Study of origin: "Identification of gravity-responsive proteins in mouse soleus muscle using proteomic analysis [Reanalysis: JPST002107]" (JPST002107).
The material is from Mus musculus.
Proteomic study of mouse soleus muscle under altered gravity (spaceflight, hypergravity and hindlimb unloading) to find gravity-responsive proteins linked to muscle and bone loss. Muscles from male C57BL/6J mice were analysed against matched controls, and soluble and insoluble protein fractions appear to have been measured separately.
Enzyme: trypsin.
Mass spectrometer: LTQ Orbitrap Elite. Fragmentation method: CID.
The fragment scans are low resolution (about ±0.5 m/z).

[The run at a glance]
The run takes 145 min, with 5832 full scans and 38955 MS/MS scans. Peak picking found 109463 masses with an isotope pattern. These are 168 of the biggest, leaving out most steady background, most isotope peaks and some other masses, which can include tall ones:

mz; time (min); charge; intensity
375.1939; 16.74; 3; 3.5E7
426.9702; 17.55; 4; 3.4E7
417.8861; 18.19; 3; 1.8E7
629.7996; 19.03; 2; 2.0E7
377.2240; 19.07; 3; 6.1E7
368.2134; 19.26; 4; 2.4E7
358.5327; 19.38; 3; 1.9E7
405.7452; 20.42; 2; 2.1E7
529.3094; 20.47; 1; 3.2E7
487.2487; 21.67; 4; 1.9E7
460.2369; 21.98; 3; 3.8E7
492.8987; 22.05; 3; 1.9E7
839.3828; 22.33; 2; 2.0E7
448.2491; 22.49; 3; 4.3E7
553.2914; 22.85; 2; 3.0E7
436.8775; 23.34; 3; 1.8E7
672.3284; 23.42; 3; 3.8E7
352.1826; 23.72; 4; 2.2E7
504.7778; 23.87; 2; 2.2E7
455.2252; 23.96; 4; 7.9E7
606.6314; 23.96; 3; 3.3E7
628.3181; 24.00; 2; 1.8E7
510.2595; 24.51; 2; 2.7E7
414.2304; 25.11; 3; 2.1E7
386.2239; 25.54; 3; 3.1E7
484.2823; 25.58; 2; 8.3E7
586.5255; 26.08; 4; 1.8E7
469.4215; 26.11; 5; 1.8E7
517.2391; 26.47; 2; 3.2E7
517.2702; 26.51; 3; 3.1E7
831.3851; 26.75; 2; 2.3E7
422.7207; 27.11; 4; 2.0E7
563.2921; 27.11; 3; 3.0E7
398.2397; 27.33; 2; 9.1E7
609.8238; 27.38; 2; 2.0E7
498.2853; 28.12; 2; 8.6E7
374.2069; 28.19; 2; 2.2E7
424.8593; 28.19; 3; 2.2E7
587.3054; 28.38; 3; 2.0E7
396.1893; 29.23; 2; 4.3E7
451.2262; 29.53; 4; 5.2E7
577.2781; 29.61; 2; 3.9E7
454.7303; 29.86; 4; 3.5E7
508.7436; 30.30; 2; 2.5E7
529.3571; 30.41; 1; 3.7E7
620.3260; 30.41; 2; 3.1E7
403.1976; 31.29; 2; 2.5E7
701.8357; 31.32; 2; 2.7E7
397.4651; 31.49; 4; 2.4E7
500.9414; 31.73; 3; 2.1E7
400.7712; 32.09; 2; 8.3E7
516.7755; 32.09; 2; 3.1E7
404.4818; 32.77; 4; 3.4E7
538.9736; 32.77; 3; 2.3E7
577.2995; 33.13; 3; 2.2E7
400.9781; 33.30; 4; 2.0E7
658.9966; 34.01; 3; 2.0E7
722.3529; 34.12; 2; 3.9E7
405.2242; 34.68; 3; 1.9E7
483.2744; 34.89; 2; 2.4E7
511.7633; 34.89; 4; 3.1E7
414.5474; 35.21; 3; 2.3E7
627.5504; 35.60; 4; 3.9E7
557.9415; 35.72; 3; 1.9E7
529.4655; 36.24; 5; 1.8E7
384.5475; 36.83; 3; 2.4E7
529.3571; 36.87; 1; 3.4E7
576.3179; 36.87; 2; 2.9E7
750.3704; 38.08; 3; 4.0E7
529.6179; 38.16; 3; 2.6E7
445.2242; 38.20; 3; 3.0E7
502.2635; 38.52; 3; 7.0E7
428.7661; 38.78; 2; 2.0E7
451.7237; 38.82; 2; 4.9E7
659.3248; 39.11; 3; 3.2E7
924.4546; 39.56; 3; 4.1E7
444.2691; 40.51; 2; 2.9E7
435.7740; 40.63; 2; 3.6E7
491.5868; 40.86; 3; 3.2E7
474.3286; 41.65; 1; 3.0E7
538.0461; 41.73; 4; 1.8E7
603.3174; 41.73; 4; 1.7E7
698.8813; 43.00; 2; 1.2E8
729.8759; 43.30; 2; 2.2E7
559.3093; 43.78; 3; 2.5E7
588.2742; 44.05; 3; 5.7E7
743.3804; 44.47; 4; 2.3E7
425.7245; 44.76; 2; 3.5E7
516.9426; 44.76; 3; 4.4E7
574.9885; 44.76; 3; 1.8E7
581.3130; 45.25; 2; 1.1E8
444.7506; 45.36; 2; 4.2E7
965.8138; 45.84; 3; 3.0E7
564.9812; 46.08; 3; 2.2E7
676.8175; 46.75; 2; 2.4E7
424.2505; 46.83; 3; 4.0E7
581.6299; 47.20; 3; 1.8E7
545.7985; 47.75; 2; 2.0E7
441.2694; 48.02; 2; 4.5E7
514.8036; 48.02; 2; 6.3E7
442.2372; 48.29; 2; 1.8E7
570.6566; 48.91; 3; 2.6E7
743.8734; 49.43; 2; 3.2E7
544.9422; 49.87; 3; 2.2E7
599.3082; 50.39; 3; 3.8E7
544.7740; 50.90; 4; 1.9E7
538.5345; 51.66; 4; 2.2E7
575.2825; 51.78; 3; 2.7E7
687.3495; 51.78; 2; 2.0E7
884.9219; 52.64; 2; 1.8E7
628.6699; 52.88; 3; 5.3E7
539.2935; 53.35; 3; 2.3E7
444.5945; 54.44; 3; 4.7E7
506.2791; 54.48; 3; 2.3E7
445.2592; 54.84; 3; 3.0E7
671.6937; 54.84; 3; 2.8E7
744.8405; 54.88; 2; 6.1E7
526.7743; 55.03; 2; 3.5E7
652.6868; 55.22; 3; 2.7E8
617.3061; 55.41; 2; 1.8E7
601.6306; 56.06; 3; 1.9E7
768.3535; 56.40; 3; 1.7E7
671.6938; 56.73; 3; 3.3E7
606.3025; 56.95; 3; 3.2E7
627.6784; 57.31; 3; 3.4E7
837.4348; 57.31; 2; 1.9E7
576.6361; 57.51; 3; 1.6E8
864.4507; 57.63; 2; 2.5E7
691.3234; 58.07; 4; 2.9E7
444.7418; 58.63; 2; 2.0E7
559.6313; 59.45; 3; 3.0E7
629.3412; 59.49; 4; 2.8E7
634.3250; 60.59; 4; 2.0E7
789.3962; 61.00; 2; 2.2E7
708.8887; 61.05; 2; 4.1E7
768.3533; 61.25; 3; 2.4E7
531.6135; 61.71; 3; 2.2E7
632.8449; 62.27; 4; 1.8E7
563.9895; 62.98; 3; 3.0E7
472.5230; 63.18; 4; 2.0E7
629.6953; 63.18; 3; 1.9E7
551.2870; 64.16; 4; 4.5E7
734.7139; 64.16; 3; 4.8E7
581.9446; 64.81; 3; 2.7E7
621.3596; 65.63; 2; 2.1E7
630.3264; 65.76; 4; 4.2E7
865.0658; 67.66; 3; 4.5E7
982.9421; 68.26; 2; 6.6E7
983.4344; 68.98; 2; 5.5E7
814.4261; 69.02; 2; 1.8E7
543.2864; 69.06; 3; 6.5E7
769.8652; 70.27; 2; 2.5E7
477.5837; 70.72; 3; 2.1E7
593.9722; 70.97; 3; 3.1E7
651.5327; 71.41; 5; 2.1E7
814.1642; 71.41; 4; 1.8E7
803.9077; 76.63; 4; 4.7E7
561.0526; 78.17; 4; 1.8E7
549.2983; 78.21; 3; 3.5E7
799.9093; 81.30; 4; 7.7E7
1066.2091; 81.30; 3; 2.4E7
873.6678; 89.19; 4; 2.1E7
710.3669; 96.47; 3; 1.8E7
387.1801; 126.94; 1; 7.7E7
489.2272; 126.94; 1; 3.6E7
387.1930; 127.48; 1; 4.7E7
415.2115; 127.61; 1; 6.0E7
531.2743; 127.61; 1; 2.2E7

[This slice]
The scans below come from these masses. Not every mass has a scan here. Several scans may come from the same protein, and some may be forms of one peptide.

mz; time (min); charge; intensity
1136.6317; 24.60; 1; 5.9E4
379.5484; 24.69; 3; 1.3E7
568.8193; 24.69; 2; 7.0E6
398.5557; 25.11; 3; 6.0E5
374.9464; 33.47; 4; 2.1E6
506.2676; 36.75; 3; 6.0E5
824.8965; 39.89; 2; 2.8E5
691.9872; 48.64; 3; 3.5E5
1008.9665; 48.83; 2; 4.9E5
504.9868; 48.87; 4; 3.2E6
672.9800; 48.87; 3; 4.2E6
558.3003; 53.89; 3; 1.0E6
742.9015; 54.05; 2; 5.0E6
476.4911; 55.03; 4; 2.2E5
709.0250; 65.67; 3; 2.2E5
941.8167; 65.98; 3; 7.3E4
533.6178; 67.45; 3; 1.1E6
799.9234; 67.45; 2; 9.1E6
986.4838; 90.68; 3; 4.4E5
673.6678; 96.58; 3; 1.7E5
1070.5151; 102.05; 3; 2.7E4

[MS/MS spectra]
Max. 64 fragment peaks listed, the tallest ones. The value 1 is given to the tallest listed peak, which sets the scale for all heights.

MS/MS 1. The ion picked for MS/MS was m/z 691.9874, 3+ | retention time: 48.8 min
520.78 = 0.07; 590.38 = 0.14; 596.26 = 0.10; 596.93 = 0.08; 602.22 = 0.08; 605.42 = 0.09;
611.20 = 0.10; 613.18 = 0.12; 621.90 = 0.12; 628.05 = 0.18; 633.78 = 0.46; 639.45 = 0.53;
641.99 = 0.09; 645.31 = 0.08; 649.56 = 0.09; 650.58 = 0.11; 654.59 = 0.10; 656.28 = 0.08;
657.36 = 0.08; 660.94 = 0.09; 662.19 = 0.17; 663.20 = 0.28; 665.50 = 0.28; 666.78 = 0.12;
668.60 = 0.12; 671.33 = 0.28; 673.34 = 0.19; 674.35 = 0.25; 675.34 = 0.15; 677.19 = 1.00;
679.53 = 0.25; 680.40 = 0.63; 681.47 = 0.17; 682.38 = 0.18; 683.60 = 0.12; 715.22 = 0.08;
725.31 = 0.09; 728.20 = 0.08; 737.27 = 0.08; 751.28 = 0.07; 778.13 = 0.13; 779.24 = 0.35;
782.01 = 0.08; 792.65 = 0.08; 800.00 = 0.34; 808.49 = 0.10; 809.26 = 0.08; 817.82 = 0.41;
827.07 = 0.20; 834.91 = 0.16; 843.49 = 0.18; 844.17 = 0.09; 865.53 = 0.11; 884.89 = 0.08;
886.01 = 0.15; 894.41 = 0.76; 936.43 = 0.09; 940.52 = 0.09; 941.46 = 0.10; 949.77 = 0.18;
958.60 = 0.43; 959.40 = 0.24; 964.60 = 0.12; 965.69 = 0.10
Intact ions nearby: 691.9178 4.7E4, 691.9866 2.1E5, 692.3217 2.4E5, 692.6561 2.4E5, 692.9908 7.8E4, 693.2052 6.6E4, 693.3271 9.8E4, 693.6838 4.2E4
ID: SAETEK[+57.0215]EMATMKEEFQK
Certainty: 0.35
Other contenders: SAETEKE[+57.0215]MATMKEEFQK (confidence 0.15); SAETEKEM[+57.0215]ATMKEEFQK (confidence 0.10); SAETEKEMATMK[+57.0215]EEFQK (confidence 0.05)
Protein: Myosin-2 (Myh2, G3UW82) (or a close relative), if the peptide is right
What each peak is, assuming the first: 520.78: y(8)²⁺ | 621.90: y(10)²⁺ | 633.78: b(11)²⁺ | 639.45: y(15)³⁺ | 680.40: y(5) | 681.47: y(5) isotope | 779.24: y(12)²⁺ | 808.49: y(6) | 827.07: b(14)²⁺ | 843.49: y(13)²⁺ | 884.89: y(14)-H2O²⁺ | 894.41: y(14)²⁺ | 958.60: y(15)²⁺ | 964.60: b(16)²⁺

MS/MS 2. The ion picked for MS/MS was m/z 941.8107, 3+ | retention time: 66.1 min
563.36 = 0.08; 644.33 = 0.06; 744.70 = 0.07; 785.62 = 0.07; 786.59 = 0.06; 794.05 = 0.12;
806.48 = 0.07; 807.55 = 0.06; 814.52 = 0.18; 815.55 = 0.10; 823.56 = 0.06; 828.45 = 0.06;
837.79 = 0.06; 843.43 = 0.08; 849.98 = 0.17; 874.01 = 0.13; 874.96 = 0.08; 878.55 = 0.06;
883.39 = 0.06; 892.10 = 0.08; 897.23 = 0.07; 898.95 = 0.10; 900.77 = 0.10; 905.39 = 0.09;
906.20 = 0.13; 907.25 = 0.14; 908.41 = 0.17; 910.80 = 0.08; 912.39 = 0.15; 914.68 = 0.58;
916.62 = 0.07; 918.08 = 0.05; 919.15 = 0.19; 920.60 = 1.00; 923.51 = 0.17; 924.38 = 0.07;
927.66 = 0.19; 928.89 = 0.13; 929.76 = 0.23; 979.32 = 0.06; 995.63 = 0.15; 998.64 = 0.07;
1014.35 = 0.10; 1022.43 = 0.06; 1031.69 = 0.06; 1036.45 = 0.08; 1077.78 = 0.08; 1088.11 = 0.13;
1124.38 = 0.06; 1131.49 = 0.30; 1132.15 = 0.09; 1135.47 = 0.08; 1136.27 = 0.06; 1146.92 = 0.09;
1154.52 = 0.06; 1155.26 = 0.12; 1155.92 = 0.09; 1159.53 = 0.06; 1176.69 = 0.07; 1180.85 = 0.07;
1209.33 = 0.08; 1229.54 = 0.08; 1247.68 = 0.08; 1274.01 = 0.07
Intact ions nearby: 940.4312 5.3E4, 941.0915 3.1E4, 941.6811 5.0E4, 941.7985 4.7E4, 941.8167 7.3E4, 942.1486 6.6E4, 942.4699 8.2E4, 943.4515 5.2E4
ID: EFEM[+15.9949]SN[+0.9840]LQSKIEDEQAIGIQLQKK
Certainty: 0.40
Other contenders: EFEM[+15.9949]SNLQSKIEDEQ[+0.9840]AIGIQLQKK (confidence 0.20); EFEM[+15.9949]SNLQSKIEDEQAIGIQLQKK selected as M+1 (confidence 0.15); EFEM[+15.9949]SNLQ[+0.9840]SKIEDEQAIGIQLQKK (confidence 0.10)
Protein: Myosin-2 (Myh2, G3UW82)
What each peak is, assuming the first: 644.33: y(5) | 814.52: y(7) | 815.55: y(7) isotope | 898.95: y(23)³⁺ | 914.68: y(16)²⁺ | 927.66: y(8) | 998.64: y(9) | 1154.52: b(20)²⁺

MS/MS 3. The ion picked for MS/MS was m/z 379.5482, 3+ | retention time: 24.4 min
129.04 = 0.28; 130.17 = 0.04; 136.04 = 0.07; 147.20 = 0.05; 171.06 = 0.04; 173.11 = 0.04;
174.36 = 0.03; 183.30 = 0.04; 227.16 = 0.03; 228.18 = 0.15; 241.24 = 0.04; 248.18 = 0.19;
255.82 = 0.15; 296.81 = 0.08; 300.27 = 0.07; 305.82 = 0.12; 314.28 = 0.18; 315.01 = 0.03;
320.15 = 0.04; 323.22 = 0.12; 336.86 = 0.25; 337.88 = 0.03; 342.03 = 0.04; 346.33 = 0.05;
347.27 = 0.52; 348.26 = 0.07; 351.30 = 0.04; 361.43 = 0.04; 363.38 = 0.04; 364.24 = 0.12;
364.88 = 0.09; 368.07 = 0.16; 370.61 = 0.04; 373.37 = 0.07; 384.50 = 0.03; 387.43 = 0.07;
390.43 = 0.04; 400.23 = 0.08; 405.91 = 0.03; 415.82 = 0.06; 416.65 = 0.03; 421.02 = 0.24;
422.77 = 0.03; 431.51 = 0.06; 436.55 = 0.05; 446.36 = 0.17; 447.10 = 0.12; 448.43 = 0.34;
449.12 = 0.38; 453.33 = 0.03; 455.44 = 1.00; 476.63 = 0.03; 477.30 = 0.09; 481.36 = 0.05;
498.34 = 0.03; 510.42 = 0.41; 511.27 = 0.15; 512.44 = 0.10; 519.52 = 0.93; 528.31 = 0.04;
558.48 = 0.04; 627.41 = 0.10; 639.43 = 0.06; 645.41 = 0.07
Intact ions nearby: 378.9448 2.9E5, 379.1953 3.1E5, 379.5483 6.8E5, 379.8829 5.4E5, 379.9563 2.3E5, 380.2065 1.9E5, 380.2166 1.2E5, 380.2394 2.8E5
ID: VKVGNEYVTK
Certainty: 0.99
Other contenders: none found
Protein: Myosin-2 (Myh2, G3UW82) (or a close relative)
What each peak is: 129.04: y(1)-H2O | 136.04: imm(Y) | 147.20: y(1) | 228.18: b(2) | 248.18: y(2) | 255.82: y(4)²⁺ | 314.28: b(6)²⁺ | 320.15: y(5)²⁺ | 347.27: y(3) | 446.36: y(8)-H2O²⁺ | 455.44: y(8)²⁺ | 498.34: b(5) | 510.42: y(4) | 511.27: y(4) isotope | 519.52: y(9)²⁺ | 627.41: b(6) | 639.43: y(5)

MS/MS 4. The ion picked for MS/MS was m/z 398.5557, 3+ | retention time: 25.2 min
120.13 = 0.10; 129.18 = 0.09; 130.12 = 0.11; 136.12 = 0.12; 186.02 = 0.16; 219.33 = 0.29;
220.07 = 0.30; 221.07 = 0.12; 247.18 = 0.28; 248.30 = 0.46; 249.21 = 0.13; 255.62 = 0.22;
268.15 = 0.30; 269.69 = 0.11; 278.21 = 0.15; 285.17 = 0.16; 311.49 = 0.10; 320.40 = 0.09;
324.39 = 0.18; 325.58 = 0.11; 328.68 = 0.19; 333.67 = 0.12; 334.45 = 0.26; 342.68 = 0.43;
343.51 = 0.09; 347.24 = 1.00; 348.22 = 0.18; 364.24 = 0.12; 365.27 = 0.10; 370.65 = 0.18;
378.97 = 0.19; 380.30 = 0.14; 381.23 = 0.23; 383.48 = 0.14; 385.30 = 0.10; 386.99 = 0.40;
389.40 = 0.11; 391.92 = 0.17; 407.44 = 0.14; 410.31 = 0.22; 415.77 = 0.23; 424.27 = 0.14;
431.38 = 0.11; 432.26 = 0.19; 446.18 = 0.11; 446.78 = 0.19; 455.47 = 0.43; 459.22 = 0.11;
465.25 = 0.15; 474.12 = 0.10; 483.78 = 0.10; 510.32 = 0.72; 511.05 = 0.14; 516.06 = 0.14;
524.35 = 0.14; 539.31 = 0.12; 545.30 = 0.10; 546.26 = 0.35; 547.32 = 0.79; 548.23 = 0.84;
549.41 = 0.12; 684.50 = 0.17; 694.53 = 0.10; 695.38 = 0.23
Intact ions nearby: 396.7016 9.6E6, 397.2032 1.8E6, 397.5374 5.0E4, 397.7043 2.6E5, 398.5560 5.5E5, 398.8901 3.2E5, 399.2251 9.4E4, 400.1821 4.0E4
Against scan 3, the neutral mass is about 57.02 Da heavier. Shared peaks include that scan's y(2), y(3), y(4), y(5)²⁺ and y(8)²⁺. Moved by the same mass, divided by the ion's charge: scan 3's b(2) to 285.17, b(6) to 684.50, b(6)²⁺ to 342.68, y(9)²⁺ to 548.23.
ID: VK[+57.0215]VGNEYVTK
Certainty: 0.75
Other contenders: [+57.0215]-VKVGNEYVTK (confidence 0.15)
Protein: Myosin-2 (Myh2, G3UW82) (or a close relative)
What each peak is, assuming the first: 136.12: imm(Y) | 248.30: y(2) | 268.15: b(2)-NH3 | 278.21: b(5)²⁺ | 285.17: b(2) | 320.40: y(5)²⁺ | 342.68: b(6)²⁺ | 347.24: y(3) | 424.27: b(7)²⁺ or b(4)-NH3 | 455.47: y(8)²⁺ | 474.12: b(8)²⁺ | 510.32: y(4) | 524.35: b(9)²⁺ | 548.23: y(9)²⁺ | 684.50: b(6)

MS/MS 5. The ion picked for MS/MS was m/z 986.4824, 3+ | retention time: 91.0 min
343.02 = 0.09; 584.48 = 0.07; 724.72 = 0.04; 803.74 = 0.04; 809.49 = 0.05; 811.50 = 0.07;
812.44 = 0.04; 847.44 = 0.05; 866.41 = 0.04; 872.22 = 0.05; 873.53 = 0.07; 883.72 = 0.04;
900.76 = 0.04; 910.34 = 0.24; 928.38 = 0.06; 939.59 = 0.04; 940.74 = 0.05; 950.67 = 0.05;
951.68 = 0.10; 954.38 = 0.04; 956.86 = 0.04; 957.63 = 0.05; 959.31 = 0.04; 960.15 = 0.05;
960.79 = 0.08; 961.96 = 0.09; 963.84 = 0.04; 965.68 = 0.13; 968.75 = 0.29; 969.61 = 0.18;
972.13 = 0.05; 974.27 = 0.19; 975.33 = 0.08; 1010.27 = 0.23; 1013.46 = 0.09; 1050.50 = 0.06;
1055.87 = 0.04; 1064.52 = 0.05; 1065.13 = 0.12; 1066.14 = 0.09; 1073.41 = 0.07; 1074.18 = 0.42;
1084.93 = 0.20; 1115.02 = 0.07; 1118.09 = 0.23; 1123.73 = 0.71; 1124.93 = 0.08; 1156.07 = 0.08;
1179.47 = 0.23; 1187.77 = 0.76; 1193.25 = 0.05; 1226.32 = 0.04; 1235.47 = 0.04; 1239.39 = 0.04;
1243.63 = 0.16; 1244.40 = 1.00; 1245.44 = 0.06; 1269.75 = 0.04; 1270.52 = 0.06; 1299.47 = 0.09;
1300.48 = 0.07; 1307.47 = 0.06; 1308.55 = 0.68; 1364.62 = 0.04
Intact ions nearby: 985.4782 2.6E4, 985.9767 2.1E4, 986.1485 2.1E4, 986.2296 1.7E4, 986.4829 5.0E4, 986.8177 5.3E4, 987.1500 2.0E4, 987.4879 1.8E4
ID: NDLQLQVQAEAEGLADAEERC[+57.0215]DQ[+0.9840]LIK
Certainty: 0.25
Other contenders: none found
Protein: Myosin-2 (Myh2, G3UW82), if the peptide is right
What each peak is: 343.02: b(3) | 584.48: b(5) | 811.50: b(7) | 812.44: b(7) isotope | 910.34: y(24)³⁺ or y(16)²⁺ | 965.68: y(17)-H2O²⁺ | 974.27: y(17)²⁺ | 1010.27: y(18)²⁺ | 1013.46: b(19)²⁺ | 1065.13: y(19)-H2O²⁺ | 1074.18: y(19)²⁺ | 1123.73: y(20)²⁺ | 1187.77: y(21)²⁺ | 1244.40: y(22)²⁺ | 1299.47: y(23)-H2O²⁺ or y(23)-NH3²⁺ | 1308.55: y(23)²⁺ | 1364.62: y(24)²⁺

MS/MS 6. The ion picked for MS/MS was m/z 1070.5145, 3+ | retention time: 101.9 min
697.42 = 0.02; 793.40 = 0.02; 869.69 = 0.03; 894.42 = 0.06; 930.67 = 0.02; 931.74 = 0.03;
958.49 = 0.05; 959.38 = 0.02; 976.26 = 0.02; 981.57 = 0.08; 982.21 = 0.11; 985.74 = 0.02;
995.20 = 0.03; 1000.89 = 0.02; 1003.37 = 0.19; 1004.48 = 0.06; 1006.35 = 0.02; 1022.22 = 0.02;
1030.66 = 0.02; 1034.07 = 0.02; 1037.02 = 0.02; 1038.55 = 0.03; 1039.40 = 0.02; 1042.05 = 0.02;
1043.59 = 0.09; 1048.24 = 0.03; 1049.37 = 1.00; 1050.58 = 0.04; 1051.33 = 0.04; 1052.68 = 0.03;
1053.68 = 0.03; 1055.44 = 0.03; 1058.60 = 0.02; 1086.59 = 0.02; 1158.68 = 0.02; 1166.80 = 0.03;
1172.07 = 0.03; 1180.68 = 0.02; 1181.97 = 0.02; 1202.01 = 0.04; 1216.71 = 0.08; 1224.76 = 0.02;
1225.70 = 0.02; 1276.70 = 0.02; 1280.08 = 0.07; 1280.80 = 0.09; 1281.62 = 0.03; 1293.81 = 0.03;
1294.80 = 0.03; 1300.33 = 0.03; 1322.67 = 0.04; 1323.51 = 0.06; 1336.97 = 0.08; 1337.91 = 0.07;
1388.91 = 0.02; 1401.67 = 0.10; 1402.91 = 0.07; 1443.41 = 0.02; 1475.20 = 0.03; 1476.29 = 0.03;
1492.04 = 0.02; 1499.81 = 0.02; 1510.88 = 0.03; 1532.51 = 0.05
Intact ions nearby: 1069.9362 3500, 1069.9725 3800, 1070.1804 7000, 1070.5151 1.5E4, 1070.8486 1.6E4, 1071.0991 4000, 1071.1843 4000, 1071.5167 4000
ID: SDLSRELEEISERLEEAGGATSAQIEM[+15.9949]NK selected as M+1
Certainty: 0.55
Other contenders: SDLSRELEEISERLEEAGGATSAQ[+0.9840]IEM[+15.9949]NK (confidence 0.20); SDLSRELEEISERLEEAGGATSAQIEM[+15.9949]N[+0.9840]K (confidence 0.10)
Protein: Myosin-2 (Myh2, G3UW82) (or a close relative)
What each peak is, assuming the first: 958.49: b(16)²⁺ | 1086.59: b(20)²⁺ | 1180.68: b(22)²⁺ | 1280.08: b(24)²⁺ | 1401.67: b(26)²⁺

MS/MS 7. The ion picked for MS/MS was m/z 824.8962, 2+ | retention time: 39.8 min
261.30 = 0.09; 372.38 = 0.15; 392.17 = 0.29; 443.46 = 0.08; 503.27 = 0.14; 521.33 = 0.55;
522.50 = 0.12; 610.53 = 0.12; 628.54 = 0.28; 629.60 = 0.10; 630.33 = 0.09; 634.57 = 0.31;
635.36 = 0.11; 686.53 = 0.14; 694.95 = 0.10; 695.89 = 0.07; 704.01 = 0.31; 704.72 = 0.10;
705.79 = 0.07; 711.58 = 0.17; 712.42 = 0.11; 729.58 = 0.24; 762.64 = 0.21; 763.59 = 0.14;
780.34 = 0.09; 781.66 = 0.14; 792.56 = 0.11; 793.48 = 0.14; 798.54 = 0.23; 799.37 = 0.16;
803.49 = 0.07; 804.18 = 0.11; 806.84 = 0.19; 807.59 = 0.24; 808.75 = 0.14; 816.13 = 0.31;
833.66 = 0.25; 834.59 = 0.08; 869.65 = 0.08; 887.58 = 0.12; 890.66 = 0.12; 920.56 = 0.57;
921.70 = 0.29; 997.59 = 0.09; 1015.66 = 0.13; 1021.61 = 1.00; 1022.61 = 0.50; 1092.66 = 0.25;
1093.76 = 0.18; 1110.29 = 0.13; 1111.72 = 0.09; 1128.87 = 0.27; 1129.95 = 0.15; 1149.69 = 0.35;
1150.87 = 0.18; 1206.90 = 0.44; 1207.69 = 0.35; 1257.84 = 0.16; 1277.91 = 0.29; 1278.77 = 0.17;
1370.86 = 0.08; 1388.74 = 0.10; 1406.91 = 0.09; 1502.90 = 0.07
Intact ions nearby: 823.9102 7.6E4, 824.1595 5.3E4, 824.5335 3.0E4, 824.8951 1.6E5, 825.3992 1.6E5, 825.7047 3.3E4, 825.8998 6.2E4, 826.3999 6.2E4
ID: LEEAGGATSAQIEMNK
Certainty: 0.99
Other contenders: none found
Protein: Myosin-2 (Myh2, G3UW82) (or a close relative)
What each peak is: 261.30: y(2) | 372.38: b(3) | 443.46: b(4) | 521.33: y(4) | 522.50: y(4) isotope | 610.53: b(7)-H2O | 628.54: b(7) | 629.60: b(7) isotope | 634.57: y(5) | 704.01: y(14)²⁺ | 711.58: b(8)-H2O | 729.58: b(8) | 762.64: y(6) | 798.54: b(9)-H2O | 816.13: prec-H2O²⁺ | 833.66: y(7) | 834.59: y(7) isotope | 869.65: b(10)-H2O | 887.58: b(10) | 920.56: y(8) | 921.70: y(8) isotope | 997.59: b(11)-H2O | 1015.66: b(11) | 1021.61: y(9) | 1022.61: y(9) isotope | 1092.66: y(10) | 1093.76: y(10) isotope | 1111.72: b(12)-NH3 | 1128.87: b(12) | 1129.95: b(12) isotope | 1149.69: y(11) | 1150.87: y(11) isotope | 1206.90: y(12) | 1257.84: b(13) | 1277.91: y(13) | 1278.77: y(13) isotope | 1370.86: b(14)-H2O | 1388.74: b(14) | 1406.91: y(14) | 1502.90: b(15)

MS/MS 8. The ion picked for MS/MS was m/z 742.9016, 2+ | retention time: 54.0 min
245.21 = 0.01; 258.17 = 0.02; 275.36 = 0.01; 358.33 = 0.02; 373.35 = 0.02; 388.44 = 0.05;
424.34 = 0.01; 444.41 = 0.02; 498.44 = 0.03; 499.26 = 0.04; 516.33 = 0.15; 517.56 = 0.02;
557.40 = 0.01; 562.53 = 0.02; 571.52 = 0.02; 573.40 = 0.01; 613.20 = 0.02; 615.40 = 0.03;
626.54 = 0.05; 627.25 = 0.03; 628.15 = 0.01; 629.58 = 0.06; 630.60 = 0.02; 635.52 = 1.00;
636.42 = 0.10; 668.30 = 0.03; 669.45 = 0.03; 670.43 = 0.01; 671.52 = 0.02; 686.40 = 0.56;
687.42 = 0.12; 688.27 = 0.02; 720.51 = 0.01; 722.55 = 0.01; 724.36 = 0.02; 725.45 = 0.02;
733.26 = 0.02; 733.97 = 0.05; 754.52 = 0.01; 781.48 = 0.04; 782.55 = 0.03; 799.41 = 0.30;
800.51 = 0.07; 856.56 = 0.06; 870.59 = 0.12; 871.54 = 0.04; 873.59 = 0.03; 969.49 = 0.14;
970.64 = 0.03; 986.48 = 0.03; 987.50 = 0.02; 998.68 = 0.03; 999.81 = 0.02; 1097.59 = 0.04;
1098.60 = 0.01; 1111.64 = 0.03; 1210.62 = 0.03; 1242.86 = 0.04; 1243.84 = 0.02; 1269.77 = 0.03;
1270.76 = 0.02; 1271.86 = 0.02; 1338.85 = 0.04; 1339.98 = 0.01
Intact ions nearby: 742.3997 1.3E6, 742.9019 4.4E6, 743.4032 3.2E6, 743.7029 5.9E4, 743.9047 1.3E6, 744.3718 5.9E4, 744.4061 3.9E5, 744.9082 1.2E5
ID: IEDEQAIGIQLQK
Certainty: 0.99
Other contenders: none found
Protein: Myosin-2 (Myh2, G3UW82)
What each peak is: 358.33: b(3) | 388.44: y(3) | 498.44: y(4)-H2O | 499.26: y(4)-NH3 | 516.33: y(4) | 615.40: b(5) | 629.58: y(5) | 630.60: y(5) isotope | 668.30: b(6)-H2O | 686.40: y(6) or b(6) | 733.97: prec-H2O²⁺ | 799.41: b(7) | 800.51: b(7) isotope | 856.56: b(8) | 870.59: y(8) | 871.54: y(8) isotope | 969.49: b(9) | 970.64: b(9) isotope | 998.68: y(9) | 999.81: y(9) isotope | 1097.59: b(10) | 1098.60: b(10) isotope | 1210.62: b(11) | 1242.86: y(11) | 1243.84: y(11) isotope | 1338.85: b(12) | 1339.98: b(12) isotope

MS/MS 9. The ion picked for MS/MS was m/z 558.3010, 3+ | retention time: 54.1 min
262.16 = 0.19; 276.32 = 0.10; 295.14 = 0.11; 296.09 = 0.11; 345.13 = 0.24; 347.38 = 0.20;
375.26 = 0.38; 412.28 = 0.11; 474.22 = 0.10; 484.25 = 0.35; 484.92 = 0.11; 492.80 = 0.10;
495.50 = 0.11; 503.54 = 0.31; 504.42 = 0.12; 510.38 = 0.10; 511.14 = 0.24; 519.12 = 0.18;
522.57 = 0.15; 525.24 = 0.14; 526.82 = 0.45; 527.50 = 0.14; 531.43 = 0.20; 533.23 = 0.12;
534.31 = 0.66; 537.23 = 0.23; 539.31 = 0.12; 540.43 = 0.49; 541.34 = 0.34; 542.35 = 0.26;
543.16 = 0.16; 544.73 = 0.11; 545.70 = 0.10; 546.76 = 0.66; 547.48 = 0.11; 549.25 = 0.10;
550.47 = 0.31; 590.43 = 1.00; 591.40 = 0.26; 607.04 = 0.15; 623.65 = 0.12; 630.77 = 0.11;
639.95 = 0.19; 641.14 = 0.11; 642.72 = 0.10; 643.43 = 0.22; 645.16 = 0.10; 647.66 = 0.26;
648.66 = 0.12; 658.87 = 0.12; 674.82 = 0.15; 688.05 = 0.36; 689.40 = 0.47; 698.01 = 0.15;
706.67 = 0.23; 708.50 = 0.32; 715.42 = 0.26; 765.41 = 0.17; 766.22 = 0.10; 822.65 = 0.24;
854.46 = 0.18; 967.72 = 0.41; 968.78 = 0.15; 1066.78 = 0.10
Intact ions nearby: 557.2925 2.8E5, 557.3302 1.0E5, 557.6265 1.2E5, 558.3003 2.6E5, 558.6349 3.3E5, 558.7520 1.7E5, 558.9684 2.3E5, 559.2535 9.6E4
ID: [+57.0215]-QLDEKEALVSQLSR
Certainty: 0.65
Other contenders: none found
Protein: Myosin-2 (Myh2, G3UW82), if the peptide is right
What each peak is: 262.16: y(2) | 375.26: y(3) | 492.80: b(8)²⁺ or y(9)-H2O²⁺ | 503.54: y(4) | 504.42: y(4) isotope | 525.24: b(4)-H2O | 590.43: y(5) | 591.40: y(5) isotope | 630.77: y(11)²⁺ | 688.05: y(12)²⁺ | 689.40: y(6) | 706.67: b(12)²⁺

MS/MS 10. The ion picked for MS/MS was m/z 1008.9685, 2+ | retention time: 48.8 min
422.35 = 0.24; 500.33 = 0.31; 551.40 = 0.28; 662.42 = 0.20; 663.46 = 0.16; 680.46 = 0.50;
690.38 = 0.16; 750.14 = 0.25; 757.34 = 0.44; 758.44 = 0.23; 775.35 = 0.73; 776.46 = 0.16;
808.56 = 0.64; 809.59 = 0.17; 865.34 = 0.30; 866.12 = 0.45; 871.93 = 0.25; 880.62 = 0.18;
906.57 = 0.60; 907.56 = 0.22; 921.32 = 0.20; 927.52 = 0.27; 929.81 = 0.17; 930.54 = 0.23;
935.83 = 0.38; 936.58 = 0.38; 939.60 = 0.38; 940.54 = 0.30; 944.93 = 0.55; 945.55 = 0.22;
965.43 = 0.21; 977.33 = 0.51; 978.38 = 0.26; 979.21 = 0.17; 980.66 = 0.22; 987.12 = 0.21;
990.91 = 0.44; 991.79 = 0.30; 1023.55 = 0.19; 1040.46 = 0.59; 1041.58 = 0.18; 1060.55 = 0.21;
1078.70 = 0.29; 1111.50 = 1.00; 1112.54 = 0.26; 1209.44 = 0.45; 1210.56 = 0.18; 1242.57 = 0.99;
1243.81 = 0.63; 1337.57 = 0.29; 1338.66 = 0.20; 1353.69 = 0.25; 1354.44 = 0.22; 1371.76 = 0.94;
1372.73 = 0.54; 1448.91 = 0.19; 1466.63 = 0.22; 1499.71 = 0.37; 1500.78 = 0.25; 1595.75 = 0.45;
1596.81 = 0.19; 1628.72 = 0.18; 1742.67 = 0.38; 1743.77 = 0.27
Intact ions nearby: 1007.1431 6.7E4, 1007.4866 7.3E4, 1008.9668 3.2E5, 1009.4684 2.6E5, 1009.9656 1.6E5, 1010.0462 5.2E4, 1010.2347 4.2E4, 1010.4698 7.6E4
ID: SAETEKEMATMKEEFQK
Certainty: 0.99
Other contenders: none found
Protein: Myosin-2 (Myh2, G3UW82) (or a close relative)
What each peak is: 422.35: y(3) | 500.33: b(5)-H2O | 551.40: y(4) | 662.42: y(5)-H2O | 680.46: y(5) | 757.34: b(7)-H2O | 775.35: b(7) | 776.46: b(7) isotope | 808.56: y(6) | 809.59: y(6) isotope | 865.34: y(14)²⁺ | 871.93: b(15)²⁺ | 906.57: b(8) | 907.56: b(8) isotope | 929.81: y(15)²⁺ | 939.60: y(7) | 965.43: y(16)²⁺ | 977.33: b(9) | 978.38: b(9) isotope | 1023.55: y(8)-NH3 | 1040.46: y(8) | 1041.58: y(8) isotope | 1060.55: b(10)-H2O | 1078.70: b(10) | 1111.50: y(9) | 1112.54: y(9) isotope | 1209.44: b(11) | 1210.56: b(11) isotope | 1242.57: y(10) | 1337.57: b(12) | 1338.66: b(12) isotope | 1353.69: y(11)-H2O | 1371.76: y(11) | 1372.73: y(11) isotope | 1466.63: b(13) | 1499.71: y(12) | 1500.78: y(12) isotope | 1595.75: b(14) | 1596.81: b(14) isotope | 1628.72: y(13) | 1742.67: b(15) | 1743.77: b(15) isotope

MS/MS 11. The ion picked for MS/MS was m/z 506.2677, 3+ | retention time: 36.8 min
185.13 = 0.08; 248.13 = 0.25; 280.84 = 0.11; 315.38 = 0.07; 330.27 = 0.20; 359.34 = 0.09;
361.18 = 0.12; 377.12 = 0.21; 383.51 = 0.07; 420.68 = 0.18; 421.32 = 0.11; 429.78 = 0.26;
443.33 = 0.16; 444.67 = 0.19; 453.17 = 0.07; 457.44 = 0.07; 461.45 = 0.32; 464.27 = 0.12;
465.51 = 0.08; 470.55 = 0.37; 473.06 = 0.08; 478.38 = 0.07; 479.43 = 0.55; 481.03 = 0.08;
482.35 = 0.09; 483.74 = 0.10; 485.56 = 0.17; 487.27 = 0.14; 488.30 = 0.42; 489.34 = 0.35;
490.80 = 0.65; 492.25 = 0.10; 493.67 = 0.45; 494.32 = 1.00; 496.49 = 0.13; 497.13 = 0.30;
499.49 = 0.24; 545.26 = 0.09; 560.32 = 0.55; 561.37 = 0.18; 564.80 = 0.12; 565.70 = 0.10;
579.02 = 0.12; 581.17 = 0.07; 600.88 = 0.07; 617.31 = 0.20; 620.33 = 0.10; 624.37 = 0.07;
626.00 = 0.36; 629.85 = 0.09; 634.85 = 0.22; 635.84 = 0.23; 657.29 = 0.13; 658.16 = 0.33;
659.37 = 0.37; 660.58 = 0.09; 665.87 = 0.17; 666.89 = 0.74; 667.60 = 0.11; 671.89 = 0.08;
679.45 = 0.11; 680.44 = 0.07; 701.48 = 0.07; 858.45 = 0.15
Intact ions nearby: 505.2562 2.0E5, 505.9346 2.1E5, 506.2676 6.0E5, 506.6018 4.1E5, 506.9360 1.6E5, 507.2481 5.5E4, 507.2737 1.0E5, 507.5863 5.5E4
ID: ALSK[+57.0215]ANSEVAQWR
Certainty: 0.60
Other contenders: ALSKANSE[+57.0215]VAQWR (confidence 0.10)
Protein: Myosin-2 (Myh2, G3UW82) (or a close relative), if the peptide is right
What each peak is, assuming the first: 185.13: b(2) | 280.84: y(4)²⁺ | 330.27: y(5)²⁺ | 361.18: y(2) | 457.44: b(4) | 479.43: b(9)²⁺ | 560.32: y(4) | 561.37: y(4) isotope | 579.02: b(11)²⁺ | 624.37: b(6)-H2O | 659.37: y(5) | 666.89: y(11)²⁺ | 671.89: b(12)²⁺ | 858.45: b(8)

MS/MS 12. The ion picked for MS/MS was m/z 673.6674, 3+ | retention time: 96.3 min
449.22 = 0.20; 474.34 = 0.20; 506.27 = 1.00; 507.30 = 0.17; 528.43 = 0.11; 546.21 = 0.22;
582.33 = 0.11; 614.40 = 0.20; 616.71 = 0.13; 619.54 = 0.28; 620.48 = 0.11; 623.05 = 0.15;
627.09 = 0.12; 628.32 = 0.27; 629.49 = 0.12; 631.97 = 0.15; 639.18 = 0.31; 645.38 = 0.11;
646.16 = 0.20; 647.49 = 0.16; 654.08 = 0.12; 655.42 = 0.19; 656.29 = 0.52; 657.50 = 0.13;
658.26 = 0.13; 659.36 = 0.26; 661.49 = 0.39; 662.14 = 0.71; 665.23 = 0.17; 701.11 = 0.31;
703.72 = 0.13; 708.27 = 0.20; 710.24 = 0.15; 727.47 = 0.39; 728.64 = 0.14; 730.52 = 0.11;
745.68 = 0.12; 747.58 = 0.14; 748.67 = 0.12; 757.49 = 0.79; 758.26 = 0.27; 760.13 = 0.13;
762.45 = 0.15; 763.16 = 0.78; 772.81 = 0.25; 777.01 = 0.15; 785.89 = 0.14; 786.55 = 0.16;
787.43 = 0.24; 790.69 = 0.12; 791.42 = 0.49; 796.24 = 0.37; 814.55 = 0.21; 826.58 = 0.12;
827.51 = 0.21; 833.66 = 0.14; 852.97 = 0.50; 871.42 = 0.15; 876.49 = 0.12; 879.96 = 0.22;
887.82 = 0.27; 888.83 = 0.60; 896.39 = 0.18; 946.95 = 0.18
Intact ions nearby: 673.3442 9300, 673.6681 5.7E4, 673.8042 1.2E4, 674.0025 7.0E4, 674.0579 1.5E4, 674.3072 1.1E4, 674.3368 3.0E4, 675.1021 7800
ID: no confident match

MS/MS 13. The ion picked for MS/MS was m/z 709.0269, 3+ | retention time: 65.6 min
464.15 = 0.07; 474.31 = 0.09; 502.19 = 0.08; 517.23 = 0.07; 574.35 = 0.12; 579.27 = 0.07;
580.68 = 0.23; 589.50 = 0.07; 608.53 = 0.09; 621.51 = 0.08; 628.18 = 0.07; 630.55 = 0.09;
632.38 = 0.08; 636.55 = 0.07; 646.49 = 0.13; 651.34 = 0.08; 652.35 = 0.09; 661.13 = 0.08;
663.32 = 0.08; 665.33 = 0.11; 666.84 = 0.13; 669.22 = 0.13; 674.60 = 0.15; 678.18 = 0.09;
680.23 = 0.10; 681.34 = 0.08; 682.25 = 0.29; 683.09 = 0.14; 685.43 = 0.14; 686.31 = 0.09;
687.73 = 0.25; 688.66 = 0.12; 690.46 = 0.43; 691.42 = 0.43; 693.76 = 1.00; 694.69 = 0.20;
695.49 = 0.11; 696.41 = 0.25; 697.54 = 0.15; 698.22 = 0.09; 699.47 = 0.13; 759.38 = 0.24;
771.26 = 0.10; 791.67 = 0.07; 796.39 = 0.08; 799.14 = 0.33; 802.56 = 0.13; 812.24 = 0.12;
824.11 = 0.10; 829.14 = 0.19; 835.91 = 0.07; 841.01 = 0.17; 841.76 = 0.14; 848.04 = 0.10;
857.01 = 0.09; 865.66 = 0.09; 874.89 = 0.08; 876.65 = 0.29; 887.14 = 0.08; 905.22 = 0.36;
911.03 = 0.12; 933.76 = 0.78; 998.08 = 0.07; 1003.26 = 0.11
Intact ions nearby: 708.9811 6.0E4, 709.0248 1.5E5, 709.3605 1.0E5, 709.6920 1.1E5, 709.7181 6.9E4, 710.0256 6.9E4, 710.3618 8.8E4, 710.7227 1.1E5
ID: [+57.0215]-MKNAYEESLDQLETLKR
Certainty: 0.20
Other contenders: MK[+57.0215]NAYEESLDQLETLKR (confidence 0.20); MKNAYEESLD[+57.0215]QLETLKR (confidence 0.10); MKNAYEESLDQLETLK[+57.0215]R (confidence 0.05)
Protein: Myosin-2 (Myh2, G3UW82), if the peptide is right
What each peak is, assuming the first: 502.19: b(4) or y(8)²⁺ | 517.23: y(4) | 646.49: y(5) | 665.33: b(5) | 759.38: y(6) | 848.04: y(14)²⁺ | 905.22: y(15)²⁺

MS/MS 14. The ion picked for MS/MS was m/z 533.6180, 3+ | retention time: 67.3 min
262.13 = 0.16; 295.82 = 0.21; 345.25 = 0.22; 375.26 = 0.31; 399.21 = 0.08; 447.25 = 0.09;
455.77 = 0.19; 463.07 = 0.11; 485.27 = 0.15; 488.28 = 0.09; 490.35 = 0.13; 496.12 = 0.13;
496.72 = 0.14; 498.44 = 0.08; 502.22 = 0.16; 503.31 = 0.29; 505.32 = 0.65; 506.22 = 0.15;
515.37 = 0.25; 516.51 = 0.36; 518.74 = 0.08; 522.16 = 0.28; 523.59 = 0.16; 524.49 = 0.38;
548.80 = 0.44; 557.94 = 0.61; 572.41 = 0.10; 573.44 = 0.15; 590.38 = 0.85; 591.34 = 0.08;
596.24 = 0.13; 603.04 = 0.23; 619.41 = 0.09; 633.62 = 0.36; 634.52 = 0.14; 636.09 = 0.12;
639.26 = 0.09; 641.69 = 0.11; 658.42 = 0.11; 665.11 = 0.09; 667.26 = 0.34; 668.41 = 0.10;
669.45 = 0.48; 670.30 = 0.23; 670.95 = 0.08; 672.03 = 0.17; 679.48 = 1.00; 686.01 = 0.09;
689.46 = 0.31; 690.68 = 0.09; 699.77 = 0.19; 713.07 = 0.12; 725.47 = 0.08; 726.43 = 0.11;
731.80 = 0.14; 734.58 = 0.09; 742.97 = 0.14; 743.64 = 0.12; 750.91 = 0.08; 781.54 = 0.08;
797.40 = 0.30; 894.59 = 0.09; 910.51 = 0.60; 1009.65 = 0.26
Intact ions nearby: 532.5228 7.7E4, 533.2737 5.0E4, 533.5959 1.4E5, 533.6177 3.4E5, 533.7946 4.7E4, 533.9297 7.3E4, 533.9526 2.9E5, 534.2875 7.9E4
ID: [-17.0265]-QLDEKEALVSQLSR
Certainty: 0.99
Other contenders: none found
Protein: Myosin-2 (Myh2, G3UW82)
What each peak is: 262.13: y(2) | 295.82: y(5)²⁺ | 345.25: y(6)²⁺ | 375.26: y(3) | 399.21: b(7)²⁺ | 455.77: b(8)²⁺ | 503.31: y(4) | 505.32: b(9)²⁺ | 548.80: b(10)²⁺ | 590.38: y(5) | 591.34: y(5) isotope | 669.45: b(12)²⁺ | 689.46: y(6) | 713.07: b(13)²⁺ | 726.43: b(6) | 797.40: b(7) | 910.51: b(8) | 1009.65: b(9)

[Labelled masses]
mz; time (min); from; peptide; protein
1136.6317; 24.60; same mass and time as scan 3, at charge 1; VKVGNEYVTK; Myh2 (or a close relative)
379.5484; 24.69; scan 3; VKVGNEYVTK; Myh2 (or a close relative)
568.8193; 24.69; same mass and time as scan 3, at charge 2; VKVGNEYVTK; Myh2 (or a close relative)
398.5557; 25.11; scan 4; VK[+57.0215]VGNEYVTK (site uncertain); Myh2 (or a close relative)
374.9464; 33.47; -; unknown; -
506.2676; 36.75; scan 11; ALSK[+57.0215]ANSEVAQWR (uncertain); Myh2 (or a close relative), if the peptide is right
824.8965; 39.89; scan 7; LEEAGGATSAQIEMNK; Myh2 (or a close relative)
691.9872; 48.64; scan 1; SAETEK[+57.0215]EMATMKEEFQK (only a guess); Myh2 (or a close relative), if the peptide is right
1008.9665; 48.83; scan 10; SAETEKEMATMKEEFQK; Myh2 (or a close relative)
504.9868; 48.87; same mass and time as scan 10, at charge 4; SAETEKEMATMKEEFQK; Myh2 (or a close relative)
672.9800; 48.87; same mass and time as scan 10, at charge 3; SAETEKEMATMKEEFQK; Myh2 (or a close relative)
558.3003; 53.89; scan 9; [+57.0215]-QLDEKEALVSQLSR (uncertain); Myh2, if the peptide is right
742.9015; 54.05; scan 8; IEDEQAIGIQLQK; Myh2
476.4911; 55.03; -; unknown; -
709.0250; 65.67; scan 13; [+57.0215]-MKNAYEESLDQLETLKR (only a guess); Myh2, if the peptide is right
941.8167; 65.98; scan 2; EFEM[+15.9949]SN[+0.9840]LQSKIEDEQAIGIQLQKK (uncertain); Myh2
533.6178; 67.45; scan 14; [-17.0265]-QLDEKEALVSQLSR; Myh2
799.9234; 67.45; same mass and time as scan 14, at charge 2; [-17.0265]-QLDEKEALVSQLSR; Myh2
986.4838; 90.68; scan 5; NDLQLQVQAEAEGLADAEERC[+57.0215]DQ[+0.9840]LIK (only a guess); Myh2, if the peptide is right
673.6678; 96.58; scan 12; unknown; -
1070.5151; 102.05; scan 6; SDLSRELEEISERLEEAGGATSAQIEM[+15.9949]NK selected as M+1 (modification uncertain); Myh2 (or a close relative)

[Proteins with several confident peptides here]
- Scans 2, 3, 4, 6, 7, 8, 10 and 14: 7 peptides of Myosin-2 (Myh2, G3UW82). These scans cover residues 407-416, 849-865, 1091-1114, 1144-1172 and 1297-1310 of its 1942 residues. 4 of the peptides could also come from a close relative. Scans 1, 5, 9, 11 and 13 may belong here too.